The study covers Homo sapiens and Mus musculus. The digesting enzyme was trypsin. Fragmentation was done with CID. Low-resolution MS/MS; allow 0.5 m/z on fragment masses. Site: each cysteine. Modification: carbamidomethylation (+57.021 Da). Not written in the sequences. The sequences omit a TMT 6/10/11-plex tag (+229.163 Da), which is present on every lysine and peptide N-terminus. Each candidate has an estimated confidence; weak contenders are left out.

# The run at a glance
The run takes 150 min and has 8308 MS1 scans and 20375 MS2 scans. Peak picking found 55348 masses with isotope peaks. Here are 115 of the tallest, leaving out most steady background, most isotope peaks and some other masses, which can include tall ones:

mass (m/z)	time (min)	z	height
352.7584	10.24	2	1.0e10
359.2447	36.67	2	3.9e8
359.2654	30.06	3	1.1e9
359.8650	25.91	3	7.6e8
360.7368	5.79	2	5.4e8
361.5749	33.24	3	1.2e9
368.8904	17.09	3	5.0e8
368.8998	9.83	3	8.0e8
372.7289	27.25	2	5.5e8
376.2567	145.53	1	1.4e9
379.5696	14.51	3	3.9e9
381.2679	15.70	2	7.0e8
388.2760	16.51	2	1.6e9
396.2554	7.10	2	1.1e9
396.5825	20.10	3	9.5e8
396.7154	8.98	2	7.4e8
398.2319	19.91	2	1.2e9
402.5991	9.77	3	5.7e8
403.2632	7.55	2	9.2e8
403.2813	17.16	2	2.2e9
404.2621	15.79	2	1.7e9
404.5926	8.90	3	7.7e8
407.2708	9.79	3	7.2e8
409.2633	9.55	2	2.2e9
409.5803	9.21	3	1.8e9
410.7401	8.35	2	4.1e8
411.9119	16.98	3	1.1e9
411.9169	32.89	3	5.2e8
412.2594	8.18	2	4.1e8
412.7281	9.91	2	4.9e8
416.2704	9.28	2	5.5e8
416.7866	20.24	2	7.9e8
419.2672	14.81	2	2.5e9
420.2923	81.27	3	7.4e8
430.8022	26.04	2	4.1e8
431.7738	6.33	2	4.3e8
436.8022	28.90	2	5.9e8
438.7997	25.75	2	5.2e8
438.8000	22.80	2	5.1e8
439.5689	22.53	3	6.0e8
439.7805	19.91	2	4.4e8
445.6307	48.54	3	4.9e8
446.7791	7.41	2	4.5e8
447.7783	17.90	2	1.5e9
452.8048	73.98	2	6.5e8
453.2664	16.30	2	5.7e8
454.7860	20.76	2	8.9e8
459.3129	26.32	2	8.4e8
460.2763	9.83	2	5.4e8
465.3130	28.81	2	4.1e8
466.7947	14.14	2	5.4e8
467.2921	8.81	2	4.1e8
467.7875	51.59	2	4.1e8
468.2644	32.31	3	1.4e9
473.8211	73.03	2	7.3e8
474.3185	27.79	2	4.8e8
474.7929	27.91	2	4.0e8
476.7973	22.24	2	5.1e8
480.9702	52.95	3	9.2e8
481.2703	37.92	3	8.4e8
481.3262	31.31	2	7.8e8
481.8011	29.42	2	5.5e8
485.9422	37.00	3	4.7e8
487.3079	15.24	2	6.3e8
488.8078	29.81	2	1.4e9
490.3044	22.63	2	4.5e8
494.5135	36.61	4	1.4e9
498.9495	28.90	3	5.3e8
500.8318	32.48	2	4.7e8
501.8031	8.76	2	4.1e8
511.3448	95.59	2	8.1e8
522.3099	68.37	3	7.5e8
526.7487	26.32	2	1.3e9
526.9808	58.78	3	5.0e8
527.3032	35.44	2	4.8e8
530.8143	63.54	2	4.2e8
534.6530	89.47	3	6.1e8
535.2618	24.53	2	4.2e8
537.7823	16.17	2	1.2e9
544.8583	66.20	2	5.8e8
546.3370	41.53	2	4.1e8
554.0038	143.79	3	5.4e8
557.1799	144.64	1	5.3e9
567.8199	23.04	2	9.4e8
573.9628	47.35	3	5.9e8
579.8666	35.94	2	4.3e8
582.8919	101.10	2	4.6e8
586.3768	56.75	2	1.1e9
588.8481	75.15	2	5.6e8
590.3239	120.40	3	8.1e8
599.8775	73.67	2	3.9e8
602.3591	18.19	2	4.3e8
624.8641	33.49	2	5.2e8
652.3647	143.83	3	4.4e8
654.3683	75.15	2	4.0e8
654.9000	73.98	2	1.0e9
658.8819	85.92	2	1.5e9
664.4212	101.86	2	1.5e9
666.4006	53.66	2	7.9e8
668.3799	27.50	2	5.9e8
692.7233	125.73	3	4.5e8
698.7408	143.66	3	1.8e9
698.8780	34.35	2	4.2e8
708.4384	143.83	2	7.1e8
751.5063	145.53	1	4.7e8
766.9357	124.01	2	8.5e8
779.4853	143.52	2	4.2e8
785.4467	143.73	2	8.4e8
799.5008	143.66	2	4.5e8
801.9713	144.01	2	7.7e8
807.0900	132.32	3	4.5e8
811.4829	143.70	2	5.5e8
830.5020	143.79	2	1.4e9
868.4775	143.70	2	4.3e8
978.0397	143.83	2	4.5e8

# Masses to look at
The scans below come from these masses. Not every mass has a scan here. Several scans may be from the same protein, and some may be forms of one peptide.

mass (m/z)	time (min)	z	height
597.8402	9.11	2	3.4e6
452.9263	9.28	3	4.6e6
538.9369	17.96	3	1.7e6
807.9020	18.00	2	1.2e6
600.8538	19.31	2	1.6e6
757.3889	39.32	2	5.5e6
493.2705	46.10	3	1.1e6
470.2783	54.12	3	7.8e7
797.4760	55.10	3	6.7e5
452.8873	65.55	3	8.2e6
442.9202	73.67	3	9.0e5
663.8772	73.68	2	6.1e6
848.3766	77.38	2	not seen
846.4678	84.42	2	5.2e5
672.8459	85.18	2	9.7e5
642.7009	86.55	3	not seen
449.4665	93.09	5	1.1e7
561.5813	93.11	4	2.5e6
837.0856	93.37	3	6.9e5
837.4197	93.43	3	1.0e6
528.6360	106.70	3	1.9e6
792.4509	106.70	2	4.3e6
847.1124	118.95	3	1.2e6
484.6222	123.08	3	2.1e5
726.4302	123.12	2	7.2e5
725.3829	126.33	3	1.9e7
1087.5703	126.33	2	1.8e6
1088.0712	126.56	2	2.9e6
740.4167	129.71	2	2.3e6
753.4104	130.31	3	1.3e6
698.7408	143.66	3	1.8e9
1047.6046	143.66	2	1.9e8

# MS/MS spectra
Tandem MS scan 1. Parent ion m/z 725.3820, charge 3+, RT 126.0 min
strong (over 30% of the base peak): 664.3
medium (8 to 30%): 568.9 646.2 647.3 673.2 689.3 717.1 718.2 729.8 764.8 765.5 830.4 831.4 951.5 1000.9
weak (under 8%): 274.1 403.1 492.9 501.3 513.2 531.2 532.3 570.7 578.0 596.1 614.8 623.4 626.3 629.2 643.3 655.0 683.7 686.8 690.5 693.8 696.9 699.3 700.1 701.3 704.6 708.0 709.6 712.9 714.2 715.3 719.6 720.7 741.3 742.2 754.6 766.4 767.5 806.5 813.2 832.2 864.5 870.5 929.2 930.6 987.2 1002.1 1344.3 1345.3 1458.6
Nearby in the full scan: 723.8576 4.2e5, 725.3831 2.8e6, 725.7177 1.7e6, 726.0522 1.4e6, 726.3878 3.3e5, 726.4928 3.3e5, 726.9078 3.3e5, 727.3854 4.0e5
Possible sequences:
#1 ALVLDQDCTVLADQEVR 0.99
Fragment matches: 274.1 -> y2, 403.1 -> y3, 531.2 -> y4, 623.4 -> b9^2, 626.3 -> b4, 629.2 -> y5-NH3, 646.2 -> y5, 664.3 -> b10-H2O^2, 673.2 -> b10^2, 699.3 -> y6-H2O, 717.1 -> y6 or y12^2, 729.8 -> b11^2, 741.3 -> b5, 764.8 -> b12^2, 830.4 -> y7, 1000.9 -> b16^2

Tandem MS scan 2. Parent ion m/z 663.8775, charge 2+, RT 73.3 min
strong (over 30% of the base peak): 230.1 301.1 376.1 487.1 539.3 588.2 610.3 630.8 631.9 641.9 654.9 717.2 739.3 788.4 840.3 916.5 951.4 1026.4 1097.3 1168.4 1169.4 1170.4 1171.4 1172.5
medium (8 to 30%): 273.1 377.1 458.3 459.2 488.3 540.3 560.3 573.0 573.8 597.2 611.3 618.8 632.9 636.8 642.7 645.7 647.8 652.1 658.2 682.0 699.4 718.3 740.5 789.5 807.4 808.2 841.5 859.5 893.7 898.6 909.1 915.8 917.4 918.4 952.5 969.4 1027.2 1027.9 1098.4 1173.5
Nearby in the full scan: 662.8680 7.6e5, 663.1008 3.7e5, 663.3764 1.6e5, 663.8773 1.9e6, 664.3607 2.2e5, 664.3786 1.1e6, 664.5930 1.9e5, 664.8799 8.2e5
Possible sequences:
#1 AWTEAYK 0.99
Fragment matches: 273.1 -> a1, 301.1 -> b1, 376.1 -> y1, 377.1 -> y1+i, 459.2 -> a2, 487.1 -> b2, 488.3 -> b2+i, 539.3 -> y2, 540.3 -> y2+i, 560.3 -> a3, 588.2 -> b3, 610.3 -> y3, 611.3 -> y3+i, 654.9 -> precursor-H2O^2, 717.2 -> b4, 718.3 -> b4+i, 739.3 -> y4, 740.5 -> y4+i, 788.4 -> b5, 789.5 -> b5+i, 840.3 -> y5, 841.5 -> y5+i, 951.4 -> b6, 952.5 -> b6+i, 1026.4 -> y6, 1027.2 -> y6+i

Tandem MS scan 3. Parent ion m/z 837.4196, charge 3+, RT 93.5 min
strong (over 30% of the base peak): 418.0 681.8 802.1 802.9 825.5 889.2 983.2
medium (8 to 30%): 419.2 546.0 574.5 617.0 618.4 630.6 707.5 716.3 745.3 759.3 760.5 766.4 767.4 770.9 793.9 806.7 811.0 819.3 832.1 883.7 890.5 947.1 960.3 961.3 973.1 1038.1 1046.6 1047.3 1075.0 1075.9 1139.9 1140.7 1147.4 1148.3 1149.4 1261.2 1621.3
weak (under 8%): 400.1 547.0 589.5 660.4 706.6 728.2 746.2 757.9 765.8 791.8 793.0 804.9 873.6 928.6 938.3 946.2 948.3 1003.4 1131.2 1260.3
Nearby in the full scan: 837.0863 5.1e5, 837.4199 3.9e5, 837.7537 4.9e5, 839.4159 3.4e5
Possible sequences:
#1 M(ox)VLAVSDGELTSTAGSQAQGEGR picked at isotope +1 0.99
Fragment matches: 400.1 -> y4-H2O, 418.0 -> y4, 419.2 -> y4+i, 546.0 -> y5, 547.0 -> y5+i, 574.5 -> y12^2 or b9^2, 617.0 -> y6, 630.6 -> b10^2, 660.4 -> b4, 681.8 -> y14^2, 728.2 -> y7-NH3, 745.3 -> y7, 759.3 -> b5, 765.8 -> y16-H2O^2, 766.4 -> b13-H2O^2 or y16-NH3^2, 802.1 -> b14-H2O^2, 811.0 -> b14^2, 832.1 -> y17^2 or y8, 889.2 -> y9, 947.1 -> b17^2, 960.3 -> y10, 961.3 -> b7 or y20^2, 1046.6 -> b19^2, 1075.0 -> b20^2, 1139.9 -> b21^2, 1147.4 -> b9, 1148.3 -> y12, 1149.4 -> y12+i

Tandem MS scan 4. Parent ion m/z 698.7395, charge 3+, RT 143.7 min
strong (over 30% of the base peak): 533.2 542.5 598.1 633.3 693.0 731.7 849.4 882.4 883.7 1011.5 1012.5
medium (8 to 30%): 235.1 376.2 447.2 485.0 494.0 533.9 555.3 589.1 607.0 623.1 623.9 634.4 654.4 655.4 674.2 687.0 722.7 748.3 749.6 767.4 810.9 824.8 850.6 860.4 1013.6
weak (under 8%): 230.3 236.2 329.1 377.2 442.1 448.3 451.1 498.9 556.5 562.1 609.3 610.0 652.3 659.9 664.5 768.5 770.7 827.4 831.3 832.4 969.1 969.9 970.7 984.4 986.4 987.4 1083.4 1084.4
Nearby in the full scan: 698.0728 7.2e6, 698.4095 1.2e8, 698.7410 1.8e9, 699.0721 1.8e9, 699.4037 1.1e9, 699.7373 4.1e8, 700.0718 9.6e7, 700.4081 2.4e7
Possible sequences:
#1 VLLVIDEPHTDWAK 0.99
Fragment matches: 329.1 -> b1, 376.2 -> y1, 377.2 -> y1+i, 442.1 -> b2, 447.2 -> y2, 448.3 -> y2+i, 533.2 -> y7-H2O^2, 542.5 -> y7^2, 555.3 -> b3, 556.5 -> b3+i, 607.0 -> y8^2, 623.1 -> b9^2, 633.3 -> y3, 634.4 -> y3+i, 654.4 -> b4, 655.4 -> b4+i, 674.2 -> b10^2, 693.0 -> precursor-H2O^3, 731.7 -> b11^2, 748.3 -> y4, 767.4 -> b5, 824.8 -> b12^2, 831.3 -> y5-H2O, 849.4 -> y5, 860.4 -> b13^2, 882.4 -> b6, 986.4 -> y6, 987.4 -> y6+i, 1011.5 -> b7, 1083.4 -> y7

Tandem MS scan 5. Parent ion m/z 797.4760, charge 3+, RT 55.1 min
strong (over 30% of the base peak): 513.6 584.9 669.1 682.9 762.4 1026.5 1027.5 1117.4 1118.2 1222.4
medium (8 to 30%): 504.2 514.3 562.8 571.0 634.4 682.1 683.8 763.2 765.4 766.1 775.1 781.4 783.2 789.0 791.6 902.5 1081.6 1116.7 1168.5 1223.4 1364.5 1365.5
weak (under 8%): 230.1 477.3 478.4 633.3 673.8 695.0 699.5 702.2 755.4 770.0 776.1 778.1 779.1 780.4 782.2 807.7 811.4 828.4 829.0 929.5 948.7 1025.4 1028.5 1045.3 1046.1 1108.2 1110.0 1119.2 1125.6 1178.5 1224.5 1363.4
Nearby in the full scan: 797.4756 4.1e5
Possible sequences:
#1 ATGQSHKPVPPTQVQK 0.99
Fragment matches: 504.2 -> y2, 513.6 -> y7^2, 584.9 -> b7^2, 633.3 -> b8^2, 682.9 -> b9^2, 781.4 -> y10-H2O^2, 783.2 -> a6, 791.6 -> precursor-H2O^3, 811.4 -> b6, 902.5 -> y12^2, 929.5 -> y6, 1026.5 -> y7, 1027.5 -> y7+i, 1125.6 -> y8, 1168.5 -> b7, 1222.4 -> y9, 1223.4 -> y9+i, 1364.5 -> b9, 1365.5 -> b9+i

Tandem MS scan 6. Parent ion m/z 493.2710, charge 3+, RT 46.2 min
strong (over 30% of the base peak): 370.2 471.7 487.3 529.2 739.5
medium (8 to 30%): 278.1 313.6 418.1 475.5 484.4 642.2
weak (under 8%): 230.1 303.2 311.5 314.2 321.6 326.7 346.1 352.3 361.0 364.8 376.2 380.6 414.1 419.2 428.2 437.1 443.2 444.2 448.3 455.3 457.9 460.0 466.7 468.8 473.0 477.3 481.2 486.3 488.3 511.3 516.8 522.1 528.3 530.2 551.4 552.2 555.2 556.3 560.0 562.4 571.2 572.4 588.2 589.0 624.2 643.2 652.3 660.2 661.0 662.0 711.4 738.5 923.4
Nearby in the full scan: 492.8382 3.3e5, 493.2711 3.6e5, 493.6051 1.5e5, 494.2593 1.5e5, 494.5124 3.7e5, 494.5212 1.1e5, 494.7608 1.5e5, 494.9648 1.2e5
Possible sequences:
#1 ELGPLPSHDAGR 0.99
Fragment matches: 278.1 -> y5^2, 303.2 -> y3, 313.6 -> b4^2 or y6-NH3^2, 321.6 -> y6^2, 370.2 -> y7^2, 418.1 -> y4, 419.2 -> y4+i, 444.2 -> a2, 475.5 -> y9^2, 487.3 -> precursor-H2O^3, 529.2 -> b3, 530.2 -> b3+i, 555.2 -> y5, 556.3 -> y5+i, 642.2 -> y6, 643.2 -> y6+i, 739.5 -> b5 or y7, 923.4 -> b7

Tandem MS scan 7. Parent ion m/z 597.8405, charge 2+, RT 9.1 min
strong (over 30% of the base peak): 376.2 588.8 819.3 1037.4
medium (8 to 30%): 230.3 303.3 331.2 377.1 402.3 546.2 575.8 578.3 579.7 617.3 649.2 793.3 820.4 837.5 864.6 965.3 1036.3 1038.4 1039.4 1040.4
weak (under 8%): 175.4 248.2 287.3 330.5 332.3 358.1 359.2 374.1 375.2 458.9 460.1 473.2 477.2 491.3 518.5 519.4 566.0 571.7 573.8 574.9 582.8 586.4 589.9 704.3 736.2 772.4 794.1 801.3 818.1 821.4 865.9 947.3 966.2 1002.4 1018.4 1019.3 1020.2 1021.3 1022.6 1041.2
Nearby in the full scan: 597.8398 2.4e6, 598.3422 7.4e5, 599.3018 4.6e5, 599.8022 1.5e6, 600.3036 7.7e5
Possible sequences:
#1 TAGSASDK 0.99
Fragment matches: 303.3 -> a1, 331.2 -> b1, 376.2 -> y1, 377.1 -> y1+i, 402.3 -> b2, 473.2 -> y2-H2O, 491.3 -> y2, 546.2 -> b4, 578.3 -> y3, 588.8 -> precursor-H2O^2, 617.3 -> b5, 649.2 -> y4, 704.3 -> b6, 793.3 -> y6, 794.1 -> y6+i, 801.3 -> b7-H2O, 819.3 -> b7, 820.4 -> b7+i, 864.6 -> y7

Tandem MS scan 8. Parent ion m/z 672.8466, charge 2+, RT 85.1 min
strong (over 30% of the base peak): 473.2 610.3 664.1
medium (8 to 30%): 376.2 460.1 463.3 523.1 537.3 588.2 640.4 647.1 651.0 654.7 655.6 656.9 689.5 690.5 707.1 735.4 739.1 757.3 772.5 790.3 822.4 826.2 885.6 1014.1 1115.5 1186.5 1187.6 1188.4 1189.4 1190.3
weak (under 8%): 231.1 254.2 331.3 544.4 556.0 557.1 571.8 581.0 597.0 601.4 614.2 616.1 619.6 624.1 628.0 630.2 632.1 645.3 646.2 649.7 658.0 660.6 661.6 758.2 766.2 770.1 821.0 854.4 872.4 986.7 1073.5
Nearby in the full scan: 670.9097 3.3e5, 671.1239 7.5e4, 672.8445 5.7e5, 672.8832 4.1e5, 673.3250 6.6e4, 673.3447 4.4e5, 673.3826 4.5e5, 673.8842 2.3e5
Possible sequences:
#1 QDDFM(ox)SK 0.98
Fragment matches: 376.2 -> y1, 463.3 -> y2, 473.2 -> b2, 588.2 -> b3, 610.3 -> y3, 664.1 -> precursor-H2O^2, 735.4 -> b4, 757.3 -> y4, 758.2 -> y4+i, 872.4 -> y5

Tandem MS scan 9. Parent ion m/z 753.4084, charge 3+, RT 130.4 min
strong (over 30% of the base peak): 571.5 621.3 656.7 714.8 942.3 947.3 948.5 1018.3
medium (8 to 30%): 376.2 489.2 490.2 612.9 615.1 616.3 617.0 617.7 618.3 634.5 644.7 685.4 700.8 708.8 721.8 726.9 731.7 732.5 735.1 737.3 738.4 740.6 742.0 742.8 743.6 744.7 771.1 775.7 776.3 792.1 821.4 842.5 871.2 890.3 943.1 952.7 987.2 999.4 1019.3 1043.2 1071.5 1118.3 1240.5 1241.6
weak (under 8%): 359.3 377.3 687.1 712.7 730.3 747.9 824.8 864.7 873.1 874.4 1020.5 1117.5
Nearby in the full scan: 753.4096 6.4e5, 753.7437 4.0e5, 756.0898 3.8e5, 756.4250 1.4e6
Possible sequences:
#1 GLSQPTTNLVAGCLQLNSR 0.99
Fragment matches: 376.2 -> y3, 377.3 -> y3+i, 489.2 -> y4, 490.2 -> y4+i, 571.5 -> b9^2, 615.1 -> b4, 621.3 -> b10^2, 656.7 -> b11^2, 730.3 -> y6, 821.4 -> b14^2, 873.1 -> y7-NH3, 890.3 -> y7, 942.3 -> b16^2, 947.3 -> y8, 1018.3 -> y9, 1117.5 -> y10, 1240.5 -> b10, 1241.6 -> b10+i

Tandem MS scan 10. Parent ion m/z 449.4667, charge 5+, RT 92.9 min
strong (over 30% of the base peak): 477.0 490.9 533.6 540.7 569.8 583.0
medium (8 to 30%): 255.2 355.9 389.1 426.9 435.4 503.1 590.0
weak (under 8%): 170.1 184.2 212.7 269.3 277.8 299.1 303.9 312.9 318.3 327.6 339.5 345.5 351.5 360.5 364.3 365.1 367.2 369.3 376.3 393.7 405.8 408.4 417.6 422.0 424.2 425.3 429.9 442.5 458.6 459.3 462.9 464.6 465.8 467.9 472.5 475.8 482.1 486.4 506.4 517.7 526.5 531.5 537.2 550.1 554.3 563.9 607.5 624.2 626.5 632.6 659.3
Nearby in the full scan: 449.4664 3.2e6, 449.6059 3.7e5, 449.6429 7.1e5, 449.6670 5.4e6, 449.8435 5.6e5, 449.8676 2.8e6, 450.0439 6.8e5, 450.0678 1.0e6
Possible sequences:
#1 HGLSLDQVVLHRPGEK 0.99
Fragment matches: 367.2 -> b1, 376.3 -> y1, 389.1 -> y8^3, 424.2 -> b2, 425.3 -> b2+i, 426.9 -> b6^2, 477.0 -> y6^2 or b11^3, 490.9 -> b7^2, 503.1 -> y11^3, 533.6 -> y7^2, 537.2 -> b3, 540.7 -> b8^2 or y12^3, 569.8 -> y13^3, 583.0 -> y8^2, 590.0 -> b9^2

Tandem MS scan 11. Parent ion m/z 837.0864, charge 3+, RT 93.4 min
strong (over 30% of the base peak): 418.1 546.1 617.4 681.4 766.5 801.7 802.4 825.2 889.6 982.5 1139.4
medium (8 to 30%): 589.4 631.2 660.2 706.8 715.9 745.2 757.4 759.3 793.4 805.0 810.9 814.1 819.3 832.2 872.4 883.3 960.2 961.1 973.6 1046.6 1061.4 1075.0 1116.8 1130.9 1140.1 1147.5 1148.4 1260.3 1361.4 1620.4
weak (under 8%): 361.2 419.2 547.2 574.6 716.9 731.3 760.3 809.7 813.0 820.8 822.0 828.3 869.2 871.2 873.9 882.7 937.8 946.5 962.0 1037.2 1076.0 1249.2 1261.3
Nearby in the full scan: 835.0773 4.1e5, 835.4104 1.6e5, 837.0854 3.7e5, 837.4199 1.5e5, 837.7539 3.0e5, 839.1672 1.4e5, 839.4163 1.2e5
Possible sequences:
#1 M(ox)VLAVSDGELTSTAGSQAQGEGR 0.99
Fragment matches: 361.2 -> y3, 418.1 -> y4, 419.2 -> y4+i, 546.1 -> y5, 547.2 -> y5+i, 574.6 -> y12^2, 589.4 -> b3, 617.4 -> y6, 660.2 -> b4, 681.4 -> b11^2, 715.9 -> b12-H2O^2, 731.3 -> a5, 745.2 -> y7, 759.3 -> b5, 760.3 -> b5+i, 766.5 -> b13-H2O^2, 801.7 -> b14-H2O^2, 810.9 -> b14^2, 814.1 -> y8-H2O, 828.3 -> b6-H2O, 832.2 -> y8, 871.2 -> y9-H2O, 872.4 -> y9-NH3, 873.9 -> b16-H2O^2, 883.3 -> b16^2, 889.6 -> y9, 937.8 -> b17-H2O^2, 960.2 -> y10, 973.6 -> b18-H2O^2, 982.5 -> b18^2, 1046.6 -> b19^2, 1061.4 -> y11, 1075.0 -> b20^2, 1139.4 -> b21^2, 1147.5 -> b9, 1361.4 -> b11

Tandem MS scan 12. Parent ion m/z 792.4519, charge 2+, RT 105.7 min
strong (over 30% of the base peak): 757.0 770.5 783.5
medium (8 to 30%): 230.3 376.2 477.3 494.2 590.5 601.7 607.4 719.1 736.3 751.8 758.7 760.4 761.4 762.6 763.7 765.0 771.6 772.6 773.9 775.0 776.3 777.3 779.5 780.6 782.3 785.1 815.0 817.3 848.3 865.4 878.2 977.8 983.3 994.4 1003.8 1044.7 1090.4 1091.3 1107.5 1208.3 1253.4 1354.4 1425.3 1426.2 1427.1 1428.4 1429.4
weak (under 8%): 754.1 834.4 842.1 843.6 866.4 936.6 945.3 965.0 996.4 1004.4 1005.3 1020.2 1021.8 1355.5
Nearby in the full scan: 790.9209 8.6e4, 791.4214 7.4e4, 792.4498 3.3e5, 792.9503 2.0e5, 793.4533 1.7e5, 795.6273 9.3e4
Possible sequences:
#1 TYLEEELTK 0.99
Fragment matches: 376.2 -> y1, 477.3 -> y2, 494.2 -> b2, 590.5 -> y3, 607.4 -> b3, 719.1 -> y4, 736.3 -> b4, 783.5 -> precursor-H2O^2, 848.3 -> y5, 865.4 -> b5, 866.4 -> b5+i, 994.4 -> b6, 1090.4 -> y7, 1091.3 -> y7+i, 1107.5 -> b7, 1253.4 -> y8

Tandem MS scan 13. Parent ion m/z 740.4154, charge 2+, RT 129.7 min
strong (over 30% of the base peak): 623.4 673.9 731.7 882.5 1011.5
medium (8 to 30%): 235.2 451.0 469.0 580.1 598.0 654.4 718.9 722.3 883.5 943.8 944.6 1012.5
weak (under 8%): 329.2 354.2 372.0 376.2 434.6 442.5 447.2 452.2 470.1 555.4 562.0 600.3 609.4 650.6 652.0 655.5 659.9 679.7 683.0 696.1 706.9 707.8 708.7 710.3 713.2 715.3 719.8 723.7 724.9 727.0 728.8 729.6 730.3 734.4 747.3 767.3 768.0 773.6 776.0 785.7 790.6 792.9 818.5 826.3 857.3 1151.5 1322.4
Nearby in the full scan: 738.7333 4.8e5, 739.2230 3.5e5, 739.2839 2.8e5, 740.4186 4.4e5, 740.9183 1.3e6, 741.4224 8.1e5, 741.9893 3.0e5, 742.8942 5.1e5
Against scan 4, this peptide measures about 614.38 Da lighter. The peaks in common include scan 4's b1, b3, b4, b5, b6, b7, b9^2 and b10^2. Moved by the same mass: that scan's y5 to 235.2 (y2 here), y6 to 372.0 (y3 here), y7 to 469.0 (y4 here).
Possible sequences:
#1 VLLVIDEPHTD 0.99
Fragment matches: 235.2 -> y2, 329.2 -> b1, 354.2 -> y3-H2O, 372.0 -> y3, 451.0 -> y4-H2O, 469.0 -> y4, 470.1 -> y4+i, 555.4 -> b3, 580.1 -> y5-H2O, 598.0 -> y5, 623.4 -> b9^2, 654.4 -> b4, 655.5 -> b4+i, 673.9 -> b10^2, 713.2 -> y6, 731.7 -> precursor-H2O^2, 767.3 -> b5, 826.3 -> y7, 882.5 -> b6, 883.5 -> b6+i, 1011.5 -> b7, 1012.5 -> b7+i, 1151.5 -> y10

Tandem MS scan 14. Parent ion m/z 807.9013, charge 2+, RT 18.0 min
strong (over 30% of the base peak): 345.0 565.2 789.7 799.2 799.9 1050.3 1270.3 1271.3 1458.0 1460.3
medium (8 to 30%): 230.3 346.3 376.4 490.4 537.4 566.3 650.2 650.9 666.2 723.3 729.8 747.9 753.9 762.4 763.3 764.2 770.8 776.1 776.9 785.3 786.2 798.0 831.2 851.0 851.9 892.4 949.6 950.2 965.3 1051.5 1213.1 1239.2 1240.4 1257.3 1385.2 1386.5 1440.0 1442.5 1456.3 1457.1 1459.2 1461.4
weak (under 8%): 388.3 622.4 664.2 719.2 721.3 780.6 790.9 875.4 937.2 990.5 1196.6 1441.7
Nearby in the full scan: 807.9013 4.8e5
Possible sequences:
#1 DGYTGQNCNK 0.99
Fragment matches: 345.0 -> b1, 376.4 -> y1, 565.2 -> b3, 566.3 -> b3+i, 650.2 -> y3, 666.2 -> b4, 723.3 -> b5, 764.2 -> y4, 799.2 -> precursor-H2O^2, 799.9 -> precursor-NH3^2, 875.4 -> y5-NH3, 892.4 -> y5, 937.2 -> a7, 949.6 -> y6, 965.3 -> b7, 1050.3 -> y7, 1051.5 -> y7+i, 1196.6 -> y8-NH3, 1239.2 -> b9, 1270.3 -> y9, 1271.3 -> y9+i

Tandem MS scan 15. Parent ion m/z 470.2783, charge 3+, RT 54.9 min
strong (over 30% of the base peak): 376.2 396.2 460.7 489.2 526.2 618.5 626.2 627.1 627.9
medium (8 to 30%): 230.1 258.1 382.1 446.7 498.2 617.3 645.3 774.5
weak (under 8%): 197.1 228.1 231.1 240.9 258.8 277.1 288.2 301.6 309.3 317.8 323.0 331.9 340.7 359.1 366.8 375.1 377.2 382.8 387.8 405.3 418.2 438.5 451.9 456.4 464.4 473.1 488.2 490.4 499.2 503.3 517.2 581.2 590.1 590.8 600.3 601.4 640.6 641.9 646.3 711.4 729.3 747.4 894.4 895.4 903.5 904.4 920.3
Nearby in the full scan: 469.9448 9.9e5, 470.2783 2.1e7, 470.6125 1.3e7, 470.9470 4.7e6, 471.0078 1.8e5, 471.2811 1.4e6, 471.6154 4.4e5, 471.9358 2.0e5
Possible sequences:
#1 ERFEEIK 0.99
Fragment matches: 258.1 -> b2^2, 331.9 -> b3^2, 359.1 -> b1, 376.2 -> y1, 377.2 -> y1+i, 396.2 -> b4^2, 460.7 -> b5^2, 464.4 -> precursor-H2O^3, 489.2 -> y2, 498.2 -> b2-NH3, 499.2 -> b2-NH3+i, 526.2 -> y6^2, 600.3 -> y3-H2O, 601.4 -> y3-H2O+i, 618.5 -> y3, 645.3 -> b3-NH3, 646.3 -> b3-NH3+i, 747.4 -> y4, 894.4 -> y5, 895.4 -> y5+i

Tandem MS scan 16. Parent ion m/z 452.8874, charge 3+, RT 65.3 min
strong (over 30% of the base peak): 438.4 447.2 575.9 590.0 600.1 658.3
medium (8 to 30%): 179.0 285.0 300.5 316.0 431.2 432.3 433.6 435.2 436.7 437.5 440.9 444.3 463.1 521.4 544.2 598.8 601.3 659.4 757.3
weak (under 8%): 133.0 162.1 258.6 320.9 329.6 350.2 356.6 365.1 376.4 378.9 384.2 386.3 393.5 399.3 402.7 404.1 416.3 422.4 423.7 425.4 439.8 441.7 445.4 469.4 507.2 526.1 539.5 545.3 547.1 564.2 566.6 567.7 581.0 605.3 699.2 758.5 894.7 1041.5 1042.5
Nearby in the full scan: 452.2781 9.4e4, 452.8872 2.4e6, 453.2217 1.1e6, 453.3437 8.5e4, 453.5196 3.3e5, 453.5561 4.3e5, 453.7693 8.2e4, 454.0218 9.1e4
Possible sequences:
#1 WQNVHFHC 0.99
Fragment matches: 179.0 -> y1, 300.5 -> y4^2, 316.0 -> y2, 350.2 -> y5^2, 416.3 -> b1, 463.1 -> y3, 521.4 -> b6^2, 544.2 -> b2, 545.3 -> b2+i, 590.0 -> b7^2, 600.1 -> y4, 601.3 -> y4+i, 658.3 -> b3, 659.4 -> b3+i, 699.2 -> y5, 757.3 -> b4, 758.5 -> b4+i, 1041.5 -> b6, 1042.5 -> b6+i

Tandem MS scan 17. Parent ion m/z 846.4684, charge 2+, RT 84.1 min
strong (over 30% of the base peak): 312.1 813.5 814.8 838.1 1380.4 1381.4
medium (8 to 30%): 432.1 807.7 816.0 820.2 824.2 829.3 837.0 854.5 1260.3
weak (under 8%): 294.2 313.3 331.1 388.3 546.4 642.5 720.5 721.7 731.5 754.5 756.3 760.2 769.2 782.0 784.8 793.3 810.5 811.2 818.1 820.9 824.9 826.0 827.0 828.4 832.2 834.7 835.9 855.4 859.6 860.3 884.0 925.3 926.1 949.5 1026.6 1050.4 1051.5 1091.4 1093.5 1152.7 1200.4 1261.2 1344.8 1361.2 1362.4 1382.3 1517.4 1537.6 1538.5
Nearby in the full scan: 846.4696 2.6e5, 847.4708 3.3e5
Possible sequences:
#1 TTPLPDGQILDHR 0.99
Fragment matches: 294.2 -> y2-H2O, 312.1 -> y2, 331.1 -> b1, 432.1 -> b2, 642.5 -> b4, 820.2 -> y7-H2O, 837.0 -> precursor-H2O^2, 838.1 -> y7, 854.5 -> b6, 855.4 -> b6+i, 1050.4 -> y9, 1051.5 -> y9+i, 1260.3 -> y11, 1261.2 -> y11+i, 1380.4 -> b11, 1381.4 -> b11+i

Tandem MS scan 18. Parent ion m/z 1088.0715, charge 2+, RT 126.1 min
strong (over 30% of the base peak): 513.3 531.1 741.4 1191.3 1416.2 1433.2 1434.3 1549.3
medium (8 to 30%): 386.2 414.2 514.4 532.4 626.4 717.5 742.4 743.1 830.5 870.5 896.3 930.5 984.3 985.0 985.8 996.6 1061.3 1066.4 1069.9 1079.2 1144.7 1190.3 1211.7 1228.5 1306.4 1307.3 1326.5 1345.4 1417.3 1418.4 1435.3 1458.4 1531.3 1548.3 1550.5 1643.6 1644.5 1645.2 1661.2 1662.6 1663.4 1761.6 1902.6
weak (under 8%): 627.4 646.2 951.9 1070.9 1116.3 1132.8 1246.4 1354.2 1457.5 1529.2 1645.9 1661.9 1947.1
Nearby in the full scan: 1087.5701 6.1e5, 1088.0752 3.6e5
Possible sequences:
#1 ALVLDQDCTVLADQEVR picked at isotope +1 0.85
#2 ALVLDQ(deam)DCTVLADQEVR 0.10
Fragment matches (best match): 386.2 -> a2, 414.2 -> b2, 513.3 -> b3, 514.4 -> b3+i, 531.1 -> y4, 626.4 -> b4, 646.2 -> y5, 717.5 -> y12^2 or y6, 741.4 -> b5, 742.4 -> b5+i, 830.5 -> y7, 984.3 -> b7, 1116.3 -> a8, 1190.3 -> y10, 1228.5 -> b9-NH3, 1326.5 -> b10-H2O, 1457.5 -> b11, 1548.3 -> y13, 1643.6 -> b13, 1644.5 -> y14-NH3

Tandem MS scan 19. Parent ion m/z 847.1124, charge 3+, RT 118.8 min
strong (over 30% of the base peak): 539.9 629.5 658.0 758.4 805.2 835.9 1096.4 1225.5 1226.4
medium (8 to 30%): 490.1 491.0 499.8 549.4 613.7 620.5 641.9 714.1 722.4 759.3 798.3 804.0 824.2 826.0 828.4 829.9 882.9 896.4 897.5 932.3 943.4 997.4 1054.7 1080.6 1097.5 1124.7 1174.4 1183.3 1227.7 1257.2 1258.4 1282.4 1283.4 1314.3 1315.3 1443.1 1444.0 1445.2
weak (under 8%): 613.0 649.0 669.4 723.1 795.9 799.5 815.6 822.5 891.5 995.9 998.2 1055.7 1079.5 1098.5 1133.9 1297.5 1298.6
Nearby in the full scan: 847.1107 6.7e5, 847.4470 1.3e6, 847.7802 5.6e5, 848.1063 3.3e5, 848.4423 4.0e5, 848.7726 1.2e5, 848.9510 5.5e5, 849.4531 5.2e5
Possible sequences:
#1 VPEIEVTVEGPNNSSPQTSAVR 0.90
Fragment matches: 629.5 -> y12^2, 658.0 -> y13^2, 722.4 -> y14^2, 758.4 -> y7, 822.5 -> y16^2, 891.5 -> b15^2, 896.4 -> b6, 897.5 -> b6+i, 932.3 -> y9, 997.4 -> b7, 1054.7 -> b18^2, 1096.4 -> b8, 1097.5 -> b8+i, 1124.7 -> b20-H2O^2, 1183.3 -> b21^2, 1225.5 -> b9, 1226.4 -> b9+i, 1282.4 -> b10, 1297.5 -> y13-NH3

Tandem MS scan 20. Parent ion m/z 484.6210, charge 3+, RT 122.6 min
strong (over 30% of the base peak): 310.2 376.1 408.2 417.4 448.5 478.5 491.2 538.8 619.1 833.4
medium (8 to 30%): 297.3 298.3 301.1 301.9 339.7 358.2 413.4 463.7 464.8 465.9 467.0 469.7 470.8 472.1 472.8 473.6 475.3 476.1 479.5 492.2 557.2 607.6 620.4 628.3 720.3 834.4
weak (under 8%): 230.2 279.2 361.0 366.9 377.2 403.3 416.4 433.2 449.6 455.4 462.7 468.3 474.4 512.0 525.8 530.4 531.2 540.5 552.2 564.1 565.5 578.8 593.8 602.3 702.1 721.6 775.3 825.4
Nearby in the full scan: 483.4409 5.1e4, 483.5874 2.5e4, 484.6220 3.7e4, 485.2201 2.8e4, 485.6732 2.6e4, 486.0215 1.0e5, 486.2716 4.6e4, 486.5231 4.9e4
Possible sequences:
#1 IFETLQDK 0.85
Fragment matches: 310.2 -> y3^2 or b3^2, 376.1 -> y1, 377.2 -> y1+i, 408.2 -> b5-H2O^2 or y5-H2O^2, 417.4 -> y5^2 or b5^2, 472.1 -> b6-H2O^2 or b2-H2O, 478.5 -> precursor-H2O^3, 491.2 -> y2, 492.2 -> y2+i, 538.8 -> b7^2, 619.1 -> y3 or b3, 720.3 -> b4, 833.4 -> y5 or b5

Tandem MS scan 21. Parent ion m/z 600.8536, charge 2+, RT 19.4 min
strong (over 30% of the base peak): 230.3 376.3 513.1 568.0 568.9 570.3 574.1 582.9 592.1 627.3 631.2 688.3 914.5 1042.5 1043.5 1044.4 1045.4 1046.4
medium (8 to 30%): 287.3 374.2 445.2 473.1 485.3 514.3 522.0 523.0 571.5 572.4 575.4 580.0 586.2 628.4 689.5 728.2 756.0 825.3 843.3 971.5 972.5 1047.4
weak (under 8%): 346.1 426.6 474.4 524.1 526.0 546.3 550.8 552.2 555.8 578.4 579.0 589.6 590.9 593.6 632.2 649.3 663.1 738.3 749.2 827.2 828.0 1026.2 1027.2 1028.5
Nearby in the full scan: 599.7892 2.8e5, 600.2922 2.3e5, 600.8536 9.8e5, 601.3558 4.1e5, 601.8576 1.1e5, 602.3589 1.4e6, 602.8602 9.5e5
Possible sequences:
#1 GSAEGPPK 0.99
Fragment matches: 287.3 -> b1, 346.1 -> a2, 374.2 -> b2, 376.3 -> y1, 445.2 -> b3, 473.1 -> y2, 552.2 -> y3-H2O, 570.3 -> y3, 571.5 -> y3+i, 574.1 -> b4, 592.1 -> precursor-H2O^2, 627.3 -> y4, 628.4 -> y4+i, 631.2 -> b5, 632.2 -> b5+i, 728.2 -> b6, 738.3 -> y5-H2O, 825.3 -> b7, 827.2 -> y6, 914.5 -> y7

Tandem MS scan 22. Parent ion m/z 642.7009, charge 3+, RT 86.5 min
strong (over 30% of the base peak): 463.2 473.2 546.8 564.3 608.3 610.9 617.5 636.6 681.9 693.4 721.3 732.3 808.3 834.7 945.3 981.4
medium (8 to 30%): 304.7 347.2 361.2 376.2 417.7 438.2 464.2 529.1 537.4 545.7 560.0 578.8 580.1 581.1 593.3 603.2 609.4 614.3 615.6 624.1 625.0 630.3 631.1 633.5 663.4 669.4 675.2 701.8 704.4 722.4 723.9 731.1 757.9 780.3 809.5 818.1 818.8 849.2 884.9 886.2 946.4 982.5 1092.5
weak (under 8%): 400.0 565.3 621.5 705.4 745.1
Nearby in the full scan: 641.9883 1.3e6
Possible sequences:
#1 HAVAIIFHDETSK 0.99
Fragment matches: 304.7 -> b4^2, 347.2 -> y4^2, 361.2 -> b5^2, 376.2 -> y1, 417.7 -> b6^2, 438.2 -> b2, 463.2 -> y2, 464.2 -> y2+i, 473.2 -> y6^2, 546.8 -> y7^2, 560.0 -> b8^2, 564.3 -> y3, 565.3 -> y3+i, 603.2 -> y8^2, 608.3 -> b4, 609.4 -> b4+i, 617.5 -> b9^2, 636.6 -> precursor-H2O^3, 681.9 -> b10^2, 693.4 -> y4, 721.3 -> b5, 722.4 -> b5+i, 732.3 -> b11^2, 745.1 -> y11^2, 780.3 -> y12^2, 808.3 -> y5, 809.5 -> y5+i, 945.3 -> y6, 946.4 -> y6+i, 981.4 -> b7, 982.5 -> b7+i, 1092.5 -> y7

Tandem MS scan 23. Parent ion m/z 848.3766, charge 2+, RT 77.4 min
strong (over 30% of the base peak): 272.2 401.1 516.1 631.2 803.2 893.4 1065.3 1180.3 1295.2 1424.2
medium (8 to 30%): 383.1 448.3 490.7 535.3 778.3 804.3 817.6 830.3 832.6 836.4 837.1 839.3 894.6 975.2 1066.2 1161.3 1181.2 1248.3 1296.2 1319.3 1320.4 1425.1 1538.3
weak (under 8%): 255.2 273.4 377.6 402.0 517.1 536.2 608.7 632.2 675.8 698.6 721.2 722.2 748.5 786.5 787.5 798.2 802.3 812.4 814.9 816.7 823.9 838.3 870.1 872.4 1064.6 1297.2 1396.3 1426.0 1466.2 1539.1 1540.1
Possible sequences:
#1 FASWGDGDDDEPR 0.99
Fragment matches: 255.2 -> y2-NH3, 272.2 -> y2, 383.1 -> y3-H2O, 401.1 -> y3, 402.0 -> y3+i, 448.3 -> b2, 516.1 -> y4, 535.3 -> b3, 631.2 -> y5, 632.2 -> y5+i, 721.2 -> b4, 778.3 -> b5, 803.2 -> y7, 804.3 -> y7+i, 839.3 -> precursor-H2O^2, 893.4 -> b6, 975.2 -> y9, 1065.3 -> b8, 1066.2 -> b8+i, 1161.3 -> y10, 1180.3 -> b9, 1181.2 -> b9+i, 1248.3 -> y11, 1295.2 -> b10, 1296.2 -> b10+i, 1319.3 -> y12

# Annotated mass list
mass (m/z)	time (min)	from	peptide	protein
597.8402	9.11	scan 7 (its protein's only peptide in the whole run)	TAGSASDK	Mdga1 (rests on one peptide)
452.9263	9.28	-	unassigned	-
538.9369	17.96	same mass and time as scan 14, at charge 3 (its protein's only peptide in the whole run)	DGYTGQNCNK	Megf9 (rests on one peptide)
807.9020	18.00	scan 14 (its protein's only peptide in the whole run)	DGYTGQNCNK	Megf9 (rests on one peptide)
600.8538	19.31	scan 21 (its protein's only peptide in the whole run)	GSAEGPPK	Prrc2a (rests on one peptide)
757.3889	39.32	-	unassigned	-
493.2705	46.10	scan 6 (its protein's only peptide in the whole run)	ELGPLPSHDAGR	Slc41a3 (rests on one peptide)
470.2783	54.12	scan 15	ERFEEIK	Cadps (or a close relative)
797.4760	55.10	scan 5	ATGQSHKPVPPTQVQK	Cadps
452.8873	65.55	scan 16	WQNVHFHC	Camk2b
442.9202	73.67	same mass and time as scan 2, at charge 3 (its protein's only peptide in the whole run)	AWTEAYK	Brinp1 (rests on one peptide)
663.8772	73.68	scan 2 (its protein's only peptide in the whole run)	AWTEAYK	Brinp1 (rests on one peptide)
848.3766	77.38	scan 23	FASWGDGDDDEPR	Neurod2
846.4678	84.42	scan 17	TTPLPDGQILDHR	Itpka
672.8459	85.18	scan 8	QDDFM(ox)SK	Tex2
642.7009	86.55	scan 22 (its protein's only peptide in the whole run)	HAVAIIFHDETSK	Dok6 (rests on one peptide)
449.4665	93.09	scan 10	HGLSLDQVVLHRPGEK	Rgs14
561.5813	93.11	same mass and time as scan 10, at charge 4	HGLSLDQVVLHRPGEK	Rgs14
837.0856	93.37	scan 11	M(ox)VLAVSDGELTSTAGSQAQGEGR	Rgs14
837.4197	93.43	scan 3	M(ox)VLAVSDGELTSTAGSQAQGEGR picked at isotope +1	Rgs14
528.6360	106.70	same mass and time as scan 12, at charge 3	TYLEEELTK	Itpka (or a close relative)
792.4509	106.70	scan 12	TYLEEELTK	Itpka (or a close relative)
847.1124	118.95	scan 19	VPEIEVTVEGPNNSSPQTSAVR	Gtf2i
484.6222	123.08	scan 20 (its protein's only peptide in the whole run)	IFETLQDK	Tfip11 (rests on one peptide)
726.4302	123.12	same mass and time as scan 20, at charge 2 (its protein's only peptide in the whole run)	IFETLQDK	Tfip11 (rests on one peptide)
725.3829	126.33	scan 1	ALVLDQDCTVLADQEVR	Rgs14
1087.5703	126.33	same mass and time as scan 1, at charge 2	ALVLDQDCTVLADQEVR	Rgs14
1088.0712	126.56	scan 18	ALVLDQDCTVLADQEVR picked at isotope +1	Rgs14
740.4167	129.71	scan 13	VLLVIDEPHTD	Syn1
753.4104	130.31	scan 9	GLSQPTTNLVAGCLQLNSR	Neurod2
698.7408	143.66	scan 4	VLLVIDEPHTDWAK	Syn1
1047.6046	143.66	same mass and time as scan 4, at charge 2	VLLVIDEPHTDWAK	Syn1

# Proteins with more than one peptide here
- Scans 1, 3, 10, 11 and 18: 3 peptides of Regulator of G-protein signaling 14 (Rgs14, P97492). These scans cover residues 15-37, 354-370 and 409-424 of its 547 residues.
- Scans 4 and 13: 2 peptides of Synapsin-1 (Syn1, O88935). These scans cover residues 115-128 of its 706 residues.
- Scans 5 and 15: 2 peptides of Calcium-dependent secretion activator 1 (Cadps, Q80TJ1). These scans cover residues 620-635 and 779-785 of its 1355 residues. 1 of the peptides could also come from a close relative.
- Scans 9 and 23: 2 peptides of Neurogenic differentiation factor 2 (Neurod2, Q62414). These scans cover residues 18-30 and 196-214 of its 383 residues.
- Scans 12 and 17: 2 peptides of Inositol-trisphosphate 3-kinase A (Itpka, Q8R071). These scans cover residues 267-275 and 418-430 of its 459 residues. 1 of the peptides could also come from a close relative.